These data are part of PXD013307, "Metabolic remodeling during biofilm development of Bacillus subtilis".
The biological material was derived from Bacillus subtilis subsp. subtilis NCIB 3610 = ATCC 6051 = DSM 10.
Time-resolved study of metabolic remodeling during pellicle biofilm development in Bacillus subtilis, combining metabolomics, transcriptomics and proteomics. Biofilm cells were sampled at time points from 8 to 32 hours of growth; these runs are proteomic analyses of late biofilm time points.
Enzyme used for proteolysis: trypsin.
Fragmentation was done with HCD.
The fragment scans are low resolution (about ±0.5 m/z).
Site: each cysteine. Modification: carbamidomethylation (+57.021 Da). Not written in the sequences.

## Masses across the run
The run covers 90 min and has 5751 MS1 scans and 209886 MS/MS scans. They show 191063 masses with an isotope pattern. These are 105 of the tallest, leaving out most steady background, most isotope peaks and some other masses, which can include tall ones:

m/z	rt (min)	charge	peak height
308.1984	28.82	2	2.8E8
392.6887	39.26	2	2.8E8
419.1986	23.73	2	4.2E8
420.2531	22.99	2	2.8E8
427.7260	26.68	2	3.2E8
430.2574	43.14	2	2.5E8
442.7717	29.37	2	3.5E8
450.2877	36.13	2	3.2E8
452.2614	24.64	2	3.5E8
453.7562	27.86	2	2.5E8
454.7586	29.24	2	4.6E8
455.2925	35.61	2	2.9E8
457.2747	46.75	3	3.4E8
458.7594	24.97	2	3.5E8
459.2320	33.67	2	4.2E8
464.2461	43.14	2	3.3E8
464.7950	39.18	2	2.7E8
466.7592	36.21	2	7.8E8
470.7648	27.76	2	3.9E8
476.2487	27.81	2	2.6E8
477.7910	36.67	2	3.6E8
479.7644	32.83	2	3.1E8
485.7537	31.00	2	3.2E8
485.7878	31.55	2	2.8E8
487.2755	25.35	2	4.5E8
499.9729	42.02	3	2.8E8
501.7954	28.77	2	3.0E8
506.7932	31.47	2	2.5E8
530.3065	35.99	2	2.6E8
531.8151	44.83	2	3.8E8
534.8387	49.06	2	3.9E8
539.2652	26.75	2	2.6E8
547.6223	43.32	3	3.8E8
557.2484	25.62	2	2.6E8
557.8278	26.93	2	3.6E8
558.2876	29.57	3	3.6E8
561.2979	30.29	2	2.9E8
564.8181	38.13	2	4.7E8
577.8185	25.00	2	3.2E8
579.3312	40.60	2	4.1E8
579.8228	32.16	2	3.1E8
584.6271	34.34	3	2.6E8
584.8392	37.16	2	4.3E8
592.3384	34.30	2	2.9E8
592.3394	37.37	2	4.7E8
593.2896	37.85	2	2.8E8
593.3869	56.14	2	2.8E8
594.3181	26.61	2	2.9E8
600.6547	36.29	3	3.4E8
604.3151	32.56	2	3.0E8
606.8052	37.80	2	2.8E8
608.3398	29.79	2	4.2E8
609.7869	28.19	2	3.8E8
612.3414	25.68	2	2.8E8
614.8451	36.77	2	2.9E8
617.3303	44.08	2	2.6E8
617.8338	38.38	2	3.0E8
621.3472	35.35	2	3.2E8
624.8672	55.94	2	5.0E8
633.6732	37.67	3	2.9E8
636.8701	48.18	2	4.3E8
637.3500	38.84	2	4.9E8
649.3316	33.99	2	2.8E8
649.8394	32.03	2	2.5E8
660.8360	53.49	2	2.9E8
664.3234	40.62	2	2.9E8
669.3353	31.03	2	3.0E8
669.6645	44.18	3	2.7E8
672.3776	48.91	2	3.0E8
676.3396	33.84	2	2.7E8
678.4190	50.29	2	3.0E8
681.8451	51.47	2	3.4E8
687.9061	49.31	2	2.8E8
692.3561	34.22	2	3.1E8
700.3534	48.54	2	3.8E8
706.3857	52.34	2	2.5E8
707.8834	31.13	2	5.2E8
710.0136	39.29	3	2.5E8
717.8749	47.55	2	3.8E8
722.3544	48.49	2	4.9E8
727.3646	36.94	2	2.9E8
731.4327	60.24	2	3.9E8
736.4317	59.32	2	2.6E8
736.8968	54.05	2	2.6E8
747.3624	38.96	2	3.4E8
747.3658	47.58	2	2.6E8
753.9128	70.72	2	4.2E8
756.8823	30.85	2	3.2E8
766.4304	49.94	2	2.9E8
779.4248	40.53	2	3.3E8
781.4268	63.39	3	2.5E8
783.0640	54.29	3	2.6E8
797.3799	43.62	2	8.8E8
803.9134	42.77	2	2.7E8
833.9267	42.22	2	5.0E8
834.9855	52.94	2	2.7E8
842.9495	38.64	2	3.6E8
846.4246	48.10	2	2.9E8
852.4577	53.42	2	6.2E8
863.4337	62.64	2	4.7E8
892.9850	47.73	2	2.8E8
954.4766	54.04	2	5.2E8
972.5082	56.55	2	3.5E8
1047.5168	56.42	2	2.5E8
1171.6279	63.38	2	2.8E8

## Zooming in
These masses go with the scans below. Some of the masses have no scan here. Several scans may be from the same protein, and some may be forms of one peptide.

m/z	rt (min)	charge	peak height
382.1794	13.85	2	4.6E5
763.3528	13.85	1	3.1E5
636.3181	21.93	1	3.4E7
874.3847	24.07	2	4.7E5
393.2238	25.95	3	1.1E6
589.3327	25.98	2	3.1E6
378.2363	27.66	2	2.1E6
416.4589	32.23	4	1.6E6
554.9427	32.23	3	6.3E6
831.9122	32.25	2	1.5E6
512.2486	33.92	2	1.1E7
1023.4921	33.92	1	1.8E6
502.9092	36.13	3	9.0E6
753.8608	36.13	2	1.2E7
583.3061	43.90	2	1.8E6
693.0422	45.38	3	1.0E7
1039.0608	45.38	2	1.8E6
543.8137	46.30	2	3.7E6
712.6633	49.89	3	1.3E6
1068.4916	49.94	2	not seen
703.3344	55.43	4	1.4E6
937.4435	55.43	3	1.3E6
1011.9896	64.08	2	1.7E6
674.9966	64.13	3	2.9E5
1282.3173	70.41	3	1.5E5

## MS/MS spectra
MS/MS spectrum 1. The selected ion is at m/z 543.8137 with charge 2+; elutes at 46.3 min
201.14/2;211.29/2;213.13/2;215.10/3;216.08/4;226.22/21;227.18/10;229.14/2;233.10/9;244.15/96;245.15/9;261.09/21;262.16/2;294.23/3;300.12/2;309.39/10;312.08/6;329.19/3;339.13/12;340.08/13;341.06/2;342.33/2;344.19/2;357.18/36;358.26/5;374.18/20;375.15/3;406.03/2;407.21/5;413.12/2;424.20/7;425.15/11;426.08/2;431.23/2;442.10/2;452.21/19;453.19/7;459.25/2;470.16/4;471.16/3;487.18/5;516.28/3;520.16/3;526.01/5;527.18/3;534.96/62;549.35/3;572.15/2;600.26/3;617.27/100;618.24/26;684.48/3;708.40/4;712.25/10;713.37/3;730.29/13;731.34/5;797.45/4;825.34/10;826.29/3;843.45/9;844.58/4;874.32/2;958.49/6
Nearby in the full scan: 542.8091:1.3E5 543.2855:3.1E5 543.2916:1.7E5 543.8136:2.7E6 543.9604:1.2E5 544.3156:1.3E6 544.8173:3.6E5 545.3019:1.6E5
Putative peptide: QDLIPYLPK (confidence 0.90)
Fragment annotation: 216.08 a2, 244.15 y2, 261.09 y4^2+, 309.39 y5^2+, 329.19 a3, 339.13 b3-H2O or y3-H2O, 340.08 b3-NH3, 357.18 y3, 358.26 y3 13C, 452.21 b4-H2O, 470.16 b4, 520.16 y4, 534.96 prec-H2O^2+, 600.26 y5-NH3, 617.27 y5, 618.24 y5 13C, 712.25 b6-H2O, 730.29 b6 or y6, 825.34 b7-H2O, 843.45 y7, 844.58 y7 13C, 958.49 y8

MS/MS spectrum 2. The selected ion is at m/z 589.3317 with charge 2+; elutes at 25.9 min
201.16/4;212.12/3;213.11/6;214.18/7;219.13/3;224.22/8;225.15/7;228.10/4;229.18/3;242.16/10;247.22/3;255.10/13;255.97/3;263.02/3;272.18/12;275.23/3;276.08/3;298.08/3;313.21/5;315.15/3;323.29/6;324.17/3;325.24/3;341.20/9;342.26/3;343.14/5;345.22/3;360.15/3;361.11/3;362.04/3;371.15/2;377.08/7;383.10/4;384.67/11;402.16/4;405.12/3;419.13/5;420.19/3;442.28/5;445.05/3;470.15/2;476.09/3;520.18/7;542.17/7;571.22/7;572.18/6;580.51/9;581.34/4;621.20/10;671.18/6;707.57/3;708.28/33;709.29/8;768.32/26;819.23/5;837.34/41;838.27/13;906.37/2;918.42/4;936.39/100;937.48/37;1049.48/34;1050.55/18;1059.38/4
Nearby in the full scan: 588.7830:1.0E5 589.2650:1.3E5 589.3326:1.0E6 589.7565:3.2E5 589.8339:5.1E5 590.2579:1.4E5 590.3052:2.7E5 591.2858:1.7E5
Putative peptide: KIVESTTFPR (confidence 0.99)
Protein: SPbeta prophage-derived aminoglycoside N(3')-acetyltransferase-like protein YokD (yokD, O32003)
Fragment annotation: 214.18 a2, 224.22 b2-H2O, 242.16 b2, 255.10 y2-NH3, 272.18 y2, 313.21 a3, 323.29 b3-H2O, 341.20 b3, 402.16 y3-NH3, 419.13 y3, 442.28 a4, 470.15 b4, 520.18 y4, 580.51 prec-H2O^2+, 621.20 y5, 708.28 y6, 709.29 y6 13C, 819.23 y7-H2O, 837.34 y7, 838.27 y7 13C, 906.37 b8, 918.42 y8-H2O, 936.39 y8, 937.48 y8 13C, 1049.48 y9, 1050.55 y9 13C

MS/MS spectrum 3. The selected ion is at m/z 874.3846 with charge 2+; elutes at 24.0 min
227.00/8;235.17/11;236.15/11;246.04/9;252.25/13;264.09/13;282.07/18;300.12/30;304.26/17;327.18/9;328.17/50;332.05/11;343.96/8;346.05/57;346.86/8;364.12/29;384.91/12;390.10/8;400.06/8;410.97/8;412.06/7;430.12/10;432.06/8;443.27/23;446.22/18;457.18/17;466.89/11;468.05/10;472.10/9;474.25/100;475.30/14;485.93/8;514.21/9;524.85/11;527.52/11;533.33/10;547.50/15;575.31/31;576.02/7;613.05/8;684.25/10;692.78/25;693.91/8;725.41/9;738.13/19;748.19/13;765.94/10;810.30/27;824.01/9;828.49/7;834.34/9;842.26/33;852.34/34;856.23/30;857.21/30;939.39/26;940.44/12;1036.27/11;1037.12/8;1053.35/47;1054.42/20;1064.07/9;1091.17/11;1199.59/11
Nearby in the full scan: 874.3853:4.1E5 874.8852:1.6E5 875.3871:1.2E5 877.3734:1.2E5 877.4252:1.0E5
Putative peptide: ESM[Oxidation]PAYNSNYTPTTR (confidence 0.99)
Protein: SPbeta prophage-derived aminoglycoside N(3')-acetyltransferase-like protein YokD (yokD, O32003)
Fragment annotation: 346.05 b3-H2O, 364.12 b3, 457.18 y4-NH3, 474.25 y4, 475.30 y4 13C, 514.21 b5-H2O, 575.31 y5, 692.78 y12^2+, 834.34 y7-H2O, 852.34 y7, 939.39 y8, 940.44 y8 13C, 1053.35 y9, 1054.42 y9 13C

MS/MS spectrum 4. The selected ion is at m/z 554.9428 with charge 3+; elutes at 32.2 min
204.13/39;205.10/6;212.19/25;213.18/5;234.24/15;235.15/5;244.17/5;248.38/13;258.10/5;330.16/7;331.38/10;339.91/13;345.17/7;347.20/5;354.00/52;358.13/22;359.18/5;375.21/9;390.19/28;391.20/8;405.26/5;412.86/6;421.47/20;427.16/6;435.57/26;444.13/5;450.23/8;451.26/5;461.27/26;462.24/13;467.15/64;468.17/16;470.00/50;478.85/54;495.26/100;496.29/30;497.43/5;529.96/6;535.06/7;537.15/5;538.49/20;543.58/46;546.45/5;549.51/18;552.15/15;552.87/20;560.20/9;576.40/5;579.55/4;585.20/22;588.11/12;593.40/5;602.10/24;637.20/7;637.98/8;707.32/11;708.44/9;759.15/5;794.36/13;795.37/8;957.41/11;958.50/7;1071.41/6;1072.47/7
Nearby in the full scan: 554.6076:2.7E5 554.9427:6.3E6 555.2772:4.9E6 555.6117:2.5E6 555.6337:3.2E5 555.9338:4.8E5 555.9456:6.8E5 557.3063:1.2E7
Putative peptide: RSNHPNYSFVAWGK (confidence 0.99)
Protein: SPbeta prophage-derived aminoglycoside N(3')-acetyltransferase-like protein YokD (yokD, O32003)
Fragment annotation: 204.13 y2, 244.17 b2, 248.38 b4^2+, 330.16 a3, 354.00 b6^2+ or y6^2+, 358.13 b3, 359.18 b3 13C, 390.19 y3, 391.20 y3 13C, 444.13 y4-NH3, 461.27 y4, 478.85 b8^2+, 495.26 b4, 496.29 b4 13C, 543.58 b9-H2O^2+ or b9-NH3^2+, 552.15 b9^2+, 560.20 y5, 585.20 y10^2+, 602.10 b10^2+, 637.20 b11^2+, 707.32 y6, 794.36 y7, 795.37 y7 13C, 957.41 y8, 958.50 y8 13C, 1071.41 y9

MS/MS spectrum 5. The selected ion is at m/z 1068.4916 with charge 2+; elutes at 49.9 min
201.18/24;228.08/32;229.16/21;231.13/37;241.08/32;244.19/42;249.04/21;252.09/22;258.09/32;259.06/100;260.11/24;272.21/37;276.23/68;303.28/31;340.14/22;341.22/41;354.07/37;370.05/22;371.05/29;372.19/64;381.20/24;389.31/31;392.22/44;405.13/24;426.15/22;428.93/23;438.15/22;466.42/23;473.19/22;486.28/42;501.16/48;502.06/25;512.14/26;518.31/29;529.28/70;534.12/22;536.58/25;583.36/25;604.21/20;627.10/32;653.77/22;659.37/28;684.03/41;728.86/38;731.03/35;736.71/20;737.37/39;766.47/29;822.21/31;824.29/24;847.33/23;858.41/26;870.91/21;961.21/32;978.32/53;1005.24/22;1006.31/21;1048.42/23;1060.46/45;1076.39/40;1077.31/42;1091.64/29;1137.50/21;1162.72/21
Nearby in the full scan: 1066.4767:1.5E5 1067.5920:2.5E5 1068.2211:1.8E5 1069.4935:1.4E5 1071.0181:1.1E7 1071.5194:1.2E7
Putative peptide: EELFQEVGQAFEAEHNMK (confidence 0.90)
Protein: SPbeta prophage-derived aminoglycoside N(3')-acetyltransferase-like protein YokD (yokD, O32003)
Fragment annotation: 231.13 a2, 241.08 b2-H2O, 259.06 b2, 354.07 b3-H2O, 372.19 b3, 392.22 y3, 501.16 b4-H2O, 512.14 y4-NH3, 529.28 y4, 847.33 a7, 858.41 b7-NH3 or y7, 1060.46 b9, 1076.39 y9

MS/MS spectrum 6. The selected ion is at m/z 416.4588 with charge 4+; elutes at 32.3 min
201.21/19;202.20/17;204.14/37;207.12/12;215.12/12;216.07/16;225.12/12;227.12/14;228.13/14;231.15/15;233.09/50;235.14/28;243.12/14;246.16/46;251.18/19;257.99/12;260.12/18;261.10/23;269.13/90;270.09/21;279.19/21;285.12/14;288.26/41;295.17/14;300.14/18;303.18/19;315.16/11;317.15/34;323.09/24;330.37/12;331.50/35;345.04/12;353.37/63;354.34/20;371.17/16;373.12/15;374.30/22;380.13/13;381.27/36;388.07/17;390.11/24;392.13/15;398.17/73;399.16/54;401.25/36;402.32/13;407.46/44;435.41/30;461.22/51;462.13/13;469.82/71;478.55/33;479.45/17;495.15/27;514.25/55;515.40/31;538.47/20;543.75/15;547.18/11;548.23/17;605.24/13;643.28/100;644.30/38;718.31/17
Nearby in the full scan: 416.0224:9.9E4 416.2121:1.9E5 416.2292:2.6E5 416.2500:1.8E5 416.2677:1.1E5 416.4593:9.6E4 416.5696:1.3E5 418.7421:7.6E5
The same neutral mass as scan 4, in a different charge state and at about the same time. Shared peaks include that scan's b4, b8^2+, y2, y3 and y4.
Putative peptide: RSNHPNYSFVAWGK (confidence 0.99)
Protein: SPbeta prophage-derived aminoglycoside N(3')-acetyltransferase-like protein YokD (yokD, O32003)
Fragment annotation: 204.14 y2, 216.07 a2, 390.11 y3, 398.17 y7^2+, 435.41 b7^2+, 461.22 y4, 462.13 y4 13C, 478.55 b8^2+, 495.15 b4

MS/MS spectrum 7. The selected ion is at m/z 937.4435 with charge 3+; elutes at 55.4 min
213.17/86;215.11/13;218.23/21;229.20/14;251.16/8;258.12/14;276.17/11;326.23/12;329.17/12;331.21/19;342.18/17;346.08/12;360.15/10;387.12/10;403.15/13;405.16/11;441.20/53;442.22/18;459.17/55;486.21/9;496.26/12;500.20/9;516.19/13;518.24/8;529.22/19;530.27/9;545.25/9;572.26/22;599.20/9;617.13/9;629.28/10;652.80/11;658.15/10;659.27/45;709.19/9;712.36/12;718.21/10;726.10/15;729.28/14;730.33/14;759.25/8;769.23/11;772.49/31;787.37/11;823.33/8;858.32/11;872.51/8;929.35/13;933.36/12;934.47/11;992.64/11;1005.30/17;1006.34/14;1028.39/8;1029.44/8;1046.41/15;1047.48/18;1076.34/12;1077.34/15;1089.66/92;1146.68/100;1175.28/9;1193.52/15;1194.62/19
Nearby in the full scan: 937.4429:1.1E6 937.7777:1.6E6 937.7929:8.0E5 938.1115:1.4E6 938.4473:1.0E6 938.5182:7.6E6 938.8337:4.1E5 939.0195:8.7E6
Against scan 5, the neutral mass is about 674.34 Da heavier. Recurring here: scan 5's y4 and y9. Shifted by that mass: scan 5's b2 to 933.36 (b7 here), b3 to 1046.41 (b8 here).
Putative peptide: ELEFREELFQEVGQAFEAEHNMK (confidence 0.99)
Protein: SPbeta prophage-derived aminoglycoside N(3')-acetyltransferase-like protein YokD (yokD, O32003)
Fragment annotation: 215.11 a2, 529.22 y4, 530.27 y4 13C, 658.15 y5, 726.10 b11^2+, 729.28 y6, 858.32 y7, 933.36 b7, 1005.30 y8, 1006.34 y8 13C, 1046.41 b8, 1076.34 y9, 1146.68 y19^2+, 1193.52 b9

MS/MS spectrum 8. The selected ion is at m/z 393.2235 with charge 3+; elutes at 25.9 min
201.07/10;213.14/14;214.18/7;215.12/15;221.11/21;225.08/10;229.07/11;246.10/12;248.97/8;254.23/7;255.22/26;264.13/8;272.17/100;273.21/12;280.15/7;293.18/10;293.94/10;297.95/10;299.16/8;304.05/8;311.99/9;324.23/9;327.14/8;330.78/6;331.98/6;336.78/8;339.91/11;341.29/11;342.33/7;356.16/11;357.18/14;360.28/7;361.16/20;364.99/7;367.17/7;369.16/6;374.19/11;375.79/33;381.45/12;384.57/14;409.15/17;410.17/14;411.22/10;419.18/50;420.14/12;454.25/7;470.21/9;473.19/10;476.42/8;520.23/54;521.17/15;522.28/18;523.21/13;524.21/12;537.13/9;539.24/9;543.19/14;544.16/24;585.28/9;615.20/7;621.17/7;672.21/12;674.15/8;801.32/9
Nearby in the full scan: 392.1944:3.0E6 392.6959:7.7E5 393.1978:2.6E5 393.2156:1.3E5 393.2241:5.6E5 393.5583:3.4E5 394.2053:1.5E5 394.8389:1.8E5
Same neutral mass as scan 2, at another charge and at about the same time. Shared peaks include scan 2's b3, b4, y2, y3, y4 and y5.
Putative peptide: KIVESTTFPR (confidence 0.99)
Protein: SPbeta prophage-derived aminoglycoside N(3')-acetyltransferase-like protein YokD (yokD, O32003)
Fragment annotation: 254.23 y2-H2O, 272.17 y2, 324.23 b3-NH3, 341.29 b3, 419.18 y3, 420.14 y3 13C, 470.21 b4, 520.23 y4, 521.17 y4 13C, 621.17 y5

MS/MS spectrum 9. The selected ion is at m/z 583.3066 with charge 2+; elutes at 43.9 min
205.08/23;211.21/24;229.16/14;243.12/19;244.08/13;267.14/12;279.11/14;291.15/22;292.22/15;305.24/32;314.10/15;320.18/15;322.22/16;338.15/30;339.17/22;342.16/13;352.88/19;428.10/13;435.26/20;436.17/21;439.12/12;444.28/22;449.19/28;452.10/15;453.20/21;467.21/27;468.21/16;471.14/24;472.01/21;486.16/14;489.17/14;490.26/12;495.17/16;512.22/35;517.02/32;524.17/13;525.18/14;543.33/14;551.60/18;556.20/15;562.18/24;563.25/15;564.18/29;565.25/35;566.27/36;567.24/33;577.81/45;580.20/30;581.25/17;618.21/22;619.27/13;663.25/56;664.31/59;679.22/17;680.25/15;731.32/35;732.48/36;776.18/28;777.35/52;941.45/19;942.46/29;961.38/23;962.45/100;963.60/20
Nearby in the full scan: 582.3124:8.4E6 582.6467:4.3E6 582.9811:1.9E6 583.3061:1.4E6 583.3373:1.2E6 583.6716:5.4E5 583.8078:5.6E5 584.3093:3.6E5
Putative peptide: GM[Oxidation]GQIVELFR (confidence 0.99)
Protein: SPbeta prophage-derived aminoglycoside N(3')-acetyltransferase-like protein YokD (yokD, O32003)
Fragment annotation: 205.08 b2, 322.22 y2, 435.26 y3, 486.16 b5-NH3, 564.18 y4, 663.25 y5, 731.32 b7, 776.18 y6, 961.38 y8

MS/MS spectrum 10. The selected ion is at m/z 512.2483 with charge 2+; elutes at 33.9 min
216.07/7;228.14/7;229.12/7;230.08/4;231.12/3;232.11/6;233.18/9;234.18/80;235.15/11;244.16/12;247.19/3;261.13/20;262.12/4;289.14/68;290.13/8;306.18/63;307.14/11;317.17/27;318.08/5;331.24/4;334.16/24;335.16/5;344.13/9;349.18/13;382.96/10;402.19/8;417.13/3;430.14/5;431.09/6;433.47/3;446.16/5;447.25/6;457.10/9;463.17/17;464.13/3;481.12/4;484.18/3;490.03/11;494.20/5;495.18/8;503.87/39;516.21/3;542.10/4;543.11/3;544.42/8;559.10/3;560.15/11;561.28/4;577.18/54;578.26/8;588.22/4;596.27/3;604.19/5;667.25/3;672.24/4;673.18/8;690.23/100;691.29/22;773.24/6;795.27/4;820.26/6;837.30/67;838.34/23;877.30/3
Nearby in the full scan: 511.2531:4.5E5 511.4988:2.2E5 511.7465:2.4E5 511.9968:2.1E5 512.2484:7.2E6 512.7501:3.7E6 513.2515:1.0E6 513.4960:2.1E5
Putative peptide: WFINNDSK (confidence 0.99)
Protein: SPbeta prophage-derived aminoglycoside N(3')-acetyltransferase-like protein YokD (yokD, O32003)
Fragment annotation: 216.07 y2-H2O, 232.11 y4^2+, 234.18 y2, 289.14 y5^2+, 306.18 a2, 334.16 b2, 349.18 y3, 446.16 y4-NH3, 447.25 b3, 463.17 y4, 464.13 y4 13C, 560.15 y5-NH3, 561.28 b4, 577.18 y5, 578.26 y5 13C, 672.24 y6-H2O, 690.23 y6, 691.29 y6 13C, 773.24 b6-NH3, 837.30 y7, 838.34 y7 13C, 877.30 b7

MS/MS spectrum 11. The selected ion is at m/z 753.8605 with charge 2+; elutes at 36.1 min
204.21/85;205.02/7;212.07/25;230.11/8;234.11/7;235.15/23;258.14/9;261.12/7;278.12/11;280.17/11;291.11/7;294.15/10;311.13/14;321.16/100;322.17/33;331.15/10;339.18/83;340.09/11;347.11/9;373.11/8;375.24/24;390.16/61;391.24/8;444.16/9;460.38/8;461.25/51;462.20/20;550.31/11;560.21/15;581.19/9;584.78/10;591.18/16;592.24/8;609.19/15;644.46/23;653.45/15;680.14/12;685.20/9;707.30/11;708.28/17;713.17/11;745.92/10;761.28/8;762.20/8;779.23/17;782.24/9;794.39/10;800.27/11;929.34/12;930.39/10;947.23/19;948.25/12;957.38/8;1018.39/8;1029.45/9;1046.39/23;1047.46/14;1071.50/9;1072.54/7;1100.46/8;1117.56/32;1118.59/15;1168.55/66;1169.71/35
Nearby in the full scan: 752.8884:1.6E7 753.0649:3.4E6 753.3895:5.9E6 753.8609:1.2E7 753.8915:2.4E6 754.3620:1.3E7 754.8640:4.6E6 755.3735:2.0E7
Relative to scan 6, the neutral mass is about 156.10 Da lighter. Recurring here: that scan's y2, y3 and y4. Moved by the same mass: that scan's b4 to 339.18 (b3 here).
Putative peptide: SNHPNYSFVAWGK (confidence 0.99)
Protein: SPbeta prophage-derived aminoglycoside N(3')-acetyltransferase-like protein YokD (yokD, O32003)
Fragment annotation: 204.21 y2, 311.13 a3, 321.16 b3-H2O, 339.18 b3, 373.11 y3-NH3, 390.16 y3, 391.24 y3 13C, 444.16 y4-NH3, 461.25 y4, 462.20 y4 13C, 550.31 b5, 560.21 y5, 584.78 y10^2+, 653.45 y11^2+, 707.30 y6, 713.17 b6, 782.24 b7-H2O, 794.39 y7, 800.27 b7, 929.34 b8-H2O, 947.23 b8, 948.25 b8 13C, 957.38 y8, 1029.45 b9-NH3, 1046.39 b9, 1047.46 b9 13C, 1071.50 y9, 1072.54 y9 13C, 1100.46 b10-NH3, 1117.56 b10, 1118.59 b10 13C, 1168.55 y10, 1169.71 y10 13C

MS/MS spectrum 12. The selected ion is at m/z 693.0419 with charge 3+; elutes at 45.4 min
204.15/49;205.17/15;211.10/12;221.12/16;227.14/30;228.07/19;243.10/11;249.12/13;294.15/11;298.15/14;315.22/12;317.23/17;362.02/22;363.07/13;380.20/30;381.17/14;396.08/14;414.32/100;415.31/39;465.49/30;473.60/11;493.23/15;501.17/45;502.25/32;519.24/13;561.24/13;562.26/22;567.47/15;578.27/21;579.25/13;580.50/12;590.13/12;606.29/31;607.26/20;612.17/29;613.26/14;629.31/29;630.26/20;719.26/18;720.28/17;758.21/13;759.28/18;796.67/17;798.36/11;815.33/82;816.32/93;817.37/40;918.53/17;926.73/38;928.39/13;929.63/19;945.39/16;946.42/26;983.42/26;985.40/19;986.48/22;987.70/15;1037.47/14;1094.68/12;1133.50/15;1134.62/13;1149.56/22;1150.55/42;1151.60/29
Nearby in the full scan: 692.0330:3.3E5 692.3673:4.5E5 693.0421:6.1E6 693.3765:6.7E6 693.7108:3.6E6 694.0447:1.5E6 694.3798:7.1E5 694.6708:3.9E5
Putative peptide: ILNQHPLEFGLGEQSPLGK (confidence 0.99)
Protein: SPbeta prophage-derived aminoglycoside N(3')-acetyltransferase-like protein YokD (yokD, O32003)
Fragment annotation: 204.15 y2, 227.14 b2, 315.22 y6^2+, 317.23 y3, 414.32 y4, 415.31 y4 13C, 493.23 y10^2+, 501.17 y5, 606.29 b5, 629.31 y6, 758.21 y7, 798.36 y8-NH3 or b7-H2O, 815.33 y8, 816.32 b7, 817.37 b7 13C, 945.39 b8, 985.40 y10, 1149.56 b10

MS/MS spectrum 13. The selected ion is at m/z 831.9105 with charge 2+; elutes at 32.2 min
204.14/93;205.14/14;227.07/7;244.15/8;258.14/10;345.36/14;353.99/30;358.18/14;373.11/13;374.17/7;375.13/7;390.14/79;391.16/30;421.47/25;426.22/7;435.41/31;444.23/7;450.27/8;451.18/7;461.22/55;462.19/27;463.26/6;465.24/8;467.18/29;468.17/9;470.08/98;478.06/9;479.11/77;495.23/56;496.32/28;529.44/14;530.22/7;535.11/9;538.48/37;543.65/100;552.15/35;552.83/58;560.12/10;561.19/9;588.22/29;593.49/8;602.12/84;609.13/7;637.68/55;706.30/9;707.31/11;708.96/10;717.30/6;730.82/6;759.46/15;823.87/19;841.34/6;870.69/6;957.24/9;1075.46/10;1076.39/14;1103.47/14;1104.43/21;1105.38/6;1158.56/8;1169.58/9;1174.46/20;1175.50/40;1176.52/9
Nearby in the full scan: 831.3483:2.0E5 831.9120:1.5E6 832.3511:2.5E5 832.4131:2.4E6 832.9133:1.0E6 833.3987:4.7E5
Same neutral mass as scan 4, in a different charge state and at about the same time. Shared peaks include scan 4's b4, b9^2+, y2, y3, y4, y5, y6 and y8.
Putative peptide: RSNHPNYSFVAWGK (confidence 0.99)
Protein: SPbeta prophage-derived aminoglycoside N(3')-acetyltransferase-like protein YokD (yokD, O32003)
Fragment annotation: 204.14 y2, 227.07 b2-NH3, 244.15 b2, 358.18 b3, 373.11 y3-NH3, 390.14 y3, 391.16 y3 13C, 435.41 b7^2+, 444.23 y4-NH3, 461.22 y4, 467.18 a4, 478.06 b4-NH3, 479.11 y8^2+ or b8^2+, 495.23 b4, 552.15 b9^2+, 560.12 y5, 706.30 b6, 707.31 y6, 841.34 a7, 957.24 y8, 1075.46 a9, 1103.47 b9

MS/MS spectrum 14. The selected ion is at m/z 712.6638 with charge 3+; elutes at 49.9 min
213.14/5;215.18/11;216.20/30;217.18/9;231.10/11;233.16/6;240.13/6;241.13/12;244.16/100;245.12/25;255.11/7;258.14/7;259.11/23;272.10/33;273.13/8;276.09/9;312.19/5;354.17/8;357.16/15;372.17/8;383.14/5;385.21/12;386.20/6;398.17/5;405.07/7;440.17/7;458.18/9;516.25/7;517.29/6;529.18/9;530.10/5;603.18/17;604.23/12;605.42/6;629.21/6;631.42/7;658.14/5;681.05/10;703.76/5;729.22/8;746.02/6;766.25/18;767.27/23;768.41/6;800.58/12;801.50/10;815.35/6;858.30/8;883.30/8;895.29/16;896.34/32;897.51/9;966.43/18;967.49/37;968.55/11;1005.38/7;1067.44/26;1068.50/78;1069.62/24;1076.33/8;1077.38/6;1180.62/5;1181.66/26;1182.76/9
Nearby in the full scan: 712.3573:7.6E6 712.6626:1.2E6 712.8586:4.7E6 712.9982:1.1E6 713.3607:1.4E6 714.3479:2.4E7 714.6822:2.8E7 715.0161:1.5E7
Same neutral mass as scan 5, at another charge and at about the same time. Shared peaks include scan 5's b2, b3, y4 and y9.
Putative peptide: EELFQEVGQAFEAEHNMK (confidence 0.90)
Protein: SPbeta prophage-derived aminoglycoside N(3')-acetyltransferase-like protein YokD (yokD, O32003)
Fragment annotation: 231.10 a2, 241.13 b2-H2O, 259.11 b2, 354.17 b3-H2O, 372.17 b3, 529.18 y4, 603.18 y10^2+, 629.21 b5-H2O, 658.14 y5, 681.05 y12^2+, 729.22 y6, 800.58 y14-H2O^2+, 1005.38 y8, 1076.33 y9, 1077.38 y9 13C

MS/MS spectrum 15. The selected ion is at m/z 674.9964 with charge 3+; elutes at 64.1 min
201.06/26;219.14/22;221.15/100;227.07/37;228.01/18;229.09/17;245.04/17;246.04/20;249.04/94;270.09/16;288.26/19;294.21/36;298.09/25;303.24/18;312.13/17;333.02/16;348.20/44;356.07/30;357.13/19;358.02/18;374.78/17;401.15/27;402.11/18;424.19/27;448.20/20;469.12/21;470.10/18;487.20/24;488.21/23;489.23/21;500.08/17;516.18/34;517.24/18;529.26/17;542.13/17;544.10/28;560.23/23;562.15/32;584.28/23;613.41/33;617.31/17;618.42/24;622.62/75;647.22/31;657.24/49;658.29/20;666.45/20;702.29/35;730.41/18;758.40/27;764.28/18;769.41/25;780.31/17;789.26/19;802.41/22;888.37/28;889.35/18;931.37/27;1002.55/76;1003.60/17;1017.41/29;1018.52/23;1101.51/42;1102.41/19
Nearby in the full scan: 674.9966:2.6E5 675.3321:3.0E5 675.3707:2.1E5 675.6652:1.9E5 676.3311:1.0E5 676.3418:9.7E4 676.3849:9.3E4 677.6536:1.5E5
Putative peptide: EWGNPPVPEEWWDIIR (confidence 0.99)
Protein: SPbeta prophage-derived aminoglycoside N(3')-acetyltransferase-like protein YokD (yokD, O32003)
Fragment annotation: 201.06 y3^2+, 270.09 y2-H2O, 288.26 y2, 401.15 y3, 469.12 b4-H2O, 487.20 b4, 516.18 y4, 584.28 b5, 622.62 y9^2+, 702.29 y5, 780.31 b7, 888.37 y6, 889.35 y6 13C, 1017.41 y7, 1018.52 y7 13C

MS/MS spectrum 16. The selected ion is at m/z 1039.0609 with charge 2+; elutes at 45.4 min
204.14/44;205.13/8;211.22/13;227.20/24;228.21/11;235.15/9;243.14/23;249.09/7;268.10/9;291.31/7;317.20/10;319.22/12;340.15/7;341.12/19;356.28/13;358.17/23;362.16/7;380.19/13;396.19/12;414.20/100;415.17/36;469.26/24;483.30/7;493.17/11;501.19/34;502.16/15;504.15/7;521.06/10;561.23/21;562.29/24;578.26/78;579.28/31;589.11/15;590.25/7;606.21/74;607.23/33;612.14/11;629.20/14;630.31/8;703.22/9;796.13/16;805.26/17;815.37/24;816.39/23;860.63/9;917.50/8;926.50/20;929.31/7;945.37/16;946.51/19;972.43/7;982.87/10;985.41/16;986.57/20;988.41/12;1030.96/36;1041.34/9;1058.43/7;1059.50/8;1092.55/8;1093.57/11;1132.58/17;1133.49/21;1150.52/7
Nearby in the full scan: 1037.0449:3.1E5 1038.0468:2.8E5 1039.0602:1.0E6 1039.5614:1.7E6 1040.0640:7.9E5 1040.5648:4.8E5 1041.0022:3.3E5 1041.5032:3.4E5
Same neutral mass as scan 12, in a different charge state and at about the same time. The peaks in common include that scan's y2, y3, y4, y5, y6, y8, y10 and y10^2+.
Putative peptide: ILNQHPLEFGLGEQSPLGK (confidence 0.99)
Protein: SPbeta prophage-derived aminoglycoside N(3')-acetyltransferase-like protein YokD (yokD, O32003)
Fragment annotation: 204.14 y2, 227.20 b2, 317.20 y3, 341.12 b3, 396.19 y4-H2O, 414.20 y4, 415.17 y4 13C, 469.26 b4, 483.30 y5-H2O, 493.17 y10^2+, 501.19 y5, 502.16 y5 13C, 578.26 a5, 606.21 b5, 607.23 b5 13C, 629.20 y6, 703.22 b6, 815.37 y8, 816.39 b7, 917.50 a8, 945.37 b8, 985.41 y10, 1030.96 prec-NH3^2+, 1092.55 b9, 1132.58 y11

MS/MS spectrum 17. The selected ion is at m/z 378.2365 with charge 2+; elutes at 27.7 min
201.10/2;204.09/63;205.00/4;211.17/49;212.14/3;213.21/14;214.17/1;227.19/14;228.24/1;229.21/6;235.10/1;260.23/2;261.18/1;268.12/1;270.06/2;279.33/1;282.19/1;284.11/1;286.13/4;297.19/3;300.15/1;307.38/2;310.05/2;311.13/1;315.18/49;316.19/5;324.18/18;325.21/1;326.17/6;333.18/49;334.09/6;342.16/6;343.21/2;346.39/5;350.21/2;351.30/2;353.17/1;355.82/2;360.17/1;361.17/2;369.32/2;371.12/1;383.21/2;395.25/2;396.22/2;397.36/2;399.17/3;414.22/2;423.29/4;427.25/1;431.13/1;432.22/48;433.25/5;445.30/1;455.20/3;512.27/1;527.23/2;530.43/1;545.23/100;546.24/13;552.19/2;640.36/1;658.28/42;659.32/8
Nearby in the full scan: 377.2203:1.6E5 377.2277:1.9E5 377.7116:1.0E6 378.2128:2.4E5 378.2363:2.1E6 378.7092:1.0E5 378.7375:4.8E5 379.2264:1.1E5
Putative peptide: PIIVEGK (confidence 0.99)
Protein: SPbeta prophage-derived aminoglycoside N(3')-acetyltransferase-like protein YokD (yokD, O32003)
Fragment annotation: 204.09 y2, 211.17 b2, 315.18 y3-H2O, 324.18 b3, 333.18 y3, 369.32 prec-H2O^2+, 395.25 a4, 414.22 y4-H2O, 423.29 b4, 432.22 y4, 433.25 y4 13C, 527.23 y5-H2O, 545.23 y5, 546.24 y5 13C, 658.28 y6, 659.32 y6 13C

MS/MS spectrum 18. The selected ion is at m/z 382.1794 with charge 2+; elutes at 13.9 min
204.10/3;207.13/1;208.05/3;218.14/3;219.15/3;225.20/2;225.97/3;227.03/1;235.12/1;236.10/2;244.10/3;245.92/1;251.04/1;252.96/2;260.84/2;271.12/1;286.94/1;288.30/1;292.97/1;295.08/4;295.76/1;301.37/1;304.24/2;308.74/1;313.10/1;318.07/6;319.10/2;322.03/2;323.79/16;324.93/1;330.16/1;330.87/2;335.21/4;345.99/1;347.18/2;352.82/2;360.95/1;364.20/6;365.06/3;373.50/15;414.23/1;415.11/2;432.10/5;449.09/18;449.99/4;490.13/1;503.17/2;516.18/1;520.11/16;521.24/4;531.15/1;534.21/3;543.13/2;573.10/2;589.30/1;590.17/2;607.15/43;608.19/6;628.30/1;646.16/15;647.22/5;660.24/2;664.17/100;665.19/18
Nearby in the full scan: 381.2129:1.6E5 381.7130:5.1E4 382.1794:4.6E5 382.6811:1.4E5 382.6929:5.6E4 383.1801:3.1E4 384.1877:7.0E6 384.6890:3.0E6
Putative peptide: VGSANCR (confidence 0.99)
Protein: SPbeta prophage-derived aminoglycoside N(3')-acetyltransferase-like protein YokD (yokD, O32003)
Fragment annotation: 225.97 b3-H2O, 244.10 b3, 318.07 y2-NH3, 323.79 y6-H2O^2+, 432.10 y3-NH3, 449.09 y3, 449.99 y3 13C, 503.17 y4-NH3, 520.11 y4, 521.24 y4 13C, 590.17 y5-NH3, 607.15 y5, 608.19 y5 13C, 646.16 y6-H2O, 664.17 y6, 665.19 y6 13C

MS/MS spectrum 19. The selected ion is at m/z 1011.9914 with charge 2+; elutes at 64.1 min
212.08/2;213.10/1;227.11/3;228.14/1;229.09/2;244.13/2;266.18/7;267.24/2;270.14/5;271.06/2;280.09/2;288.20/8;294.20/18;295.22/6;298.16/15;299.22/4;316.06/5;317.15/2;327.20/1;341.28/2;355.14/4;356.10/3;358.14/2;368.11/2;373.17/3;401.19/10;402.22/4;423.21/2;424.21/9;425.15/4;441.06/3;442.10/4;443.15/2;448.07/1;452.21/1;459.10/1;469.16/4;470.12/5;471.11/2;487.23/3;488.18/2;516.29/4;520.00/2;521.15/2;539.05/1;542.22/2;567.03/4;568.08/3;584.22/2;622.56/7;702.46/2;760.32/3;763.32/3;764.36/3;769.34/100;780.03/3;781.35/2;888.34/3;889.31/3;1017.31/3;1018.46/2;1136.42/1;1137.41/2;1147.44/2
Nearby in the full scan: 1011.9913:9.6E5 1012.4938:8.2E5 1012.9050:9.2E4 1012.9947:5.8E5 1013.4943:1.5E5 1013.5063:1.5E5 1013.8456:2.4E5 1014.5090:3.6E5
Same neutral mass as scan 15, in a different charge state and at about the same time. Recurring here: that scan's b4, y2, y3, y4, y5, y6 and y7.
Putative peptide: EWGNPPVPEEWWDIIR (confidence 0.99)
Protein: SPbeta prophage-derived aminoglycoside N(3')-acetyltransferase-like protein YokD (yokD, O32003)
Fragment annotation: 270.14 y2-H2O, 288.20 y2, 298.16 b2-H2O, 316.06 b2, 355.14 b3-H2O, 373.17 b3, 401.19 y3, 469.16 b4-H2O, 470.12 b4-NH3, 471.11 b4-NH3 13C, 487.23 b4, 516.29 y4, 567.03 b5-NH3, 702.46 y5, 763.32 b7-NH3, 769.34 y12^2+, 888.34 y6, 1017.31 y7

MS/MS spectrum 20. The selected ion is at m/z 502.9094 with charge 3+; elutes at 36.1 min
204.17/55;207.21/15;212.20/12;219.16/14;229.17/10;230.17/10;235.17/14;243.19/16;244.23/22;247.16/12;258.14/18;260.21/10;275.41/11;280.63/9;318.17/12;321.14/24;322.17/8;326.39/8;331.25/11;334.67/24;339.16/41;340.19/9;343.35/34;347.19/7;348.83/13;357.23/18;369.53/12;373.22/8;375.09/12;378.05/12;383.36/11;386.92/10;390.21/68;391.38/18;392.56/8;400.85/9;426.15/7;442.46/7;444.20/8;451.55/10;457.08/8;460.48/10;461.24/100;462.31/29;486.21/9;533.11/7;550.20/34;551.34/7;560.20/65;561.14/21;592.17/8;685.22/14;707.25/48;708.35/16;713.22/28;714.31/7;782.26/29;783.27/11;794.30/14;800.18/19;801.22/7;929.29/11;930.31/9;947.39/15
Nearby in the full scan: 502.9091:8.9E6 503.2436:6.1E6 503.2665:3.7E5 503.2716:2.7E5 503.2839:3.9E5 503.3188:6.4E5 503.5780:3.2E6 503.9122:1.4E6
Same neutral mass as scan 11, in a different charge state and at about the same time. Recurring here: that scan's b7, b8, y2, y3, y4, y5, y6 and y7.
Putative peptide: SNHPNYSFVAWGK (confidence 0.99)
Protein: SPbeta prophage-derived aminoglycoside N(3')-acetyltransferase-like protein YokD (yokD, O32003)
Fragment annotation: 204.17 y2, 321.14 b3-H2O, 339.16 b3, 357.23 b6^2+, 373.22 y3-NH3, 390.21 y3, 391.38 y3 13C, 400.85 b7^2+, 444.20 y4-NH3, 461.24 y4, 462.31 y4 13C, 533.11 b5-NH3, 550.20 b5, 551.34 b5 13C, 560.20 y5, 561.14 y5 13C, 707.25 y6, 708.35 y6 13C, 713.22 b6, 714.31 b6 13C, 794.30 y7, 800.18 b7, 801.22 b7 13C, 947.39 b8

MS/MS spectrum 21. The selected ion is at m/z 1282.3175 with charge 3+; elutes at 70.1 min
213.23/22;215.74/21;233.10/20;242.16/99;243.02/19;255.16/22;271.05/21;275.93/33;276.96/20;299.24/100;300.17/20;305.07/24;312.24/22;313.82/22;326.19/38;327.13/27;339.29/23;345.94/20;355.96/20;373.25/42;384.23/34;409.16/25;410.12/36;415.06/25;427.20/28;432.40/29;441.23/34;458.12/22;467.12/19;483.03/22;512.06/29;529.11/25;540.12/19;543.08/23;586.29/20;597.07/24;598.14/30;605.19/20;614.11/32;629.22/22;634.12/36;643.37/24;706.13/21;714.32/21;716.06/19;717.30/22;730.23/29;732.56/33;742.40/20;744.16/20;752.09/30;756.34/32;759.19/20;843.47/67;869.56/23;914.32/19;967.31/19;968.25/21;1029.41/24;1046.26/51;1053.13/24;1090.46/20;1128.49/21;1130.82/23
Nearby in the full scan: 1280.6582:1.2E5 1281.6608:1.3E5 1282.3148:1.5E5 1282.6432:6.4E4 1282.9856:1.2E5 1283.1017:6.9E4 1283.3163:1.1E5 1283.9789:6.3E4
Putative peptide: unidentified

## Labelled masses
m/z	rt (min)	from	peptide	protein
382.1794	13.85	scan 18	VGSANCR	yokD
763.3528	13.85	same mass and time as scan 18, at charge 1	VGSANCR	yokD
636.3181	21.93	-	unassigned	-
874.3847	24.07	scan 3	ESM[Oxidation]PAYNSNYTPTTR	yokD
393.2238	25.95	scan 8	KIVESTTFPR	yokD
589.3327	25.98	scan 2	KIVESTTFPR	yokD
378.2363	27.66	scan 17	PIIVEGK	yokD
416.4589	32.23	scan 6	RSNHPNYSFVAWGK	yokD
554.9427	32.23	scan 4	RSNHPNYSFVAWGK	yokD
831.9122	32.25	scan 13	RSNHPNYSFVAWGK	yokD
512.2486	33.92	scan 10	WFINNDSK	yokD
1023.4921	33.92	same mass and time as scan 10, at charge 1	WFINNDSK	yokD
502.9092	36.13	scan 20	SNHPNYSFVAWGK	yokD
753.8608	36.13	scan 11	SNHPNYSFVAWGK	yokD
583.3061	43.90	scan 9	GM[Oxidation]GQIVELFR	yokD
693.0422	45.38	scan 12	ILNQHPLEFGLGEQSPLGK	yokD
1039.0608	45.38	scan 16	ILNQHPLEFGLGEQSPLGK	yokD
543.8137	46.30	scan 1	QDLIPYLPK	-
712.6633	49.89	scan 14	EELFQEVGQAFEAEHNMK	yokD
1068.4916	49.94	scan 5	EELFQEVGQAFEAEHNMK	yokD
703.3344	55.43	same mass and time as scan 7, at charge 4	ELEFREELFQEVGQAFEAEHNMK	yokD
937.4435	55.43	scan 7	ELEFREELFQEVGQAFEAEHNMK	yokD
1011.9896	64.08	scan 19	EWGNPPVPEEWWDIIR	yokD
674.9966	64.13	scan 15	EWGNPPVPEEWWDIIR	yokD
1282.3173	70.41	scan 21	unassigned	-

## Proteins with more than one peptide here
- Scans 2, 3, 4, 5, 6, 7, 8, 9, 10, 11, 12, 13, 14, 15, 16, 17, 18, 19 and 20: 12 peptides of SPbeta prophage-derived aminoglycoside N(3')-acetyltransferase-like protein YokD (yokD, O32003). These scans cover residues 3-12, 79-119, 126-139, 144-162, 201-207, 215-237, 241-247 and 261-268 of its 272 residues.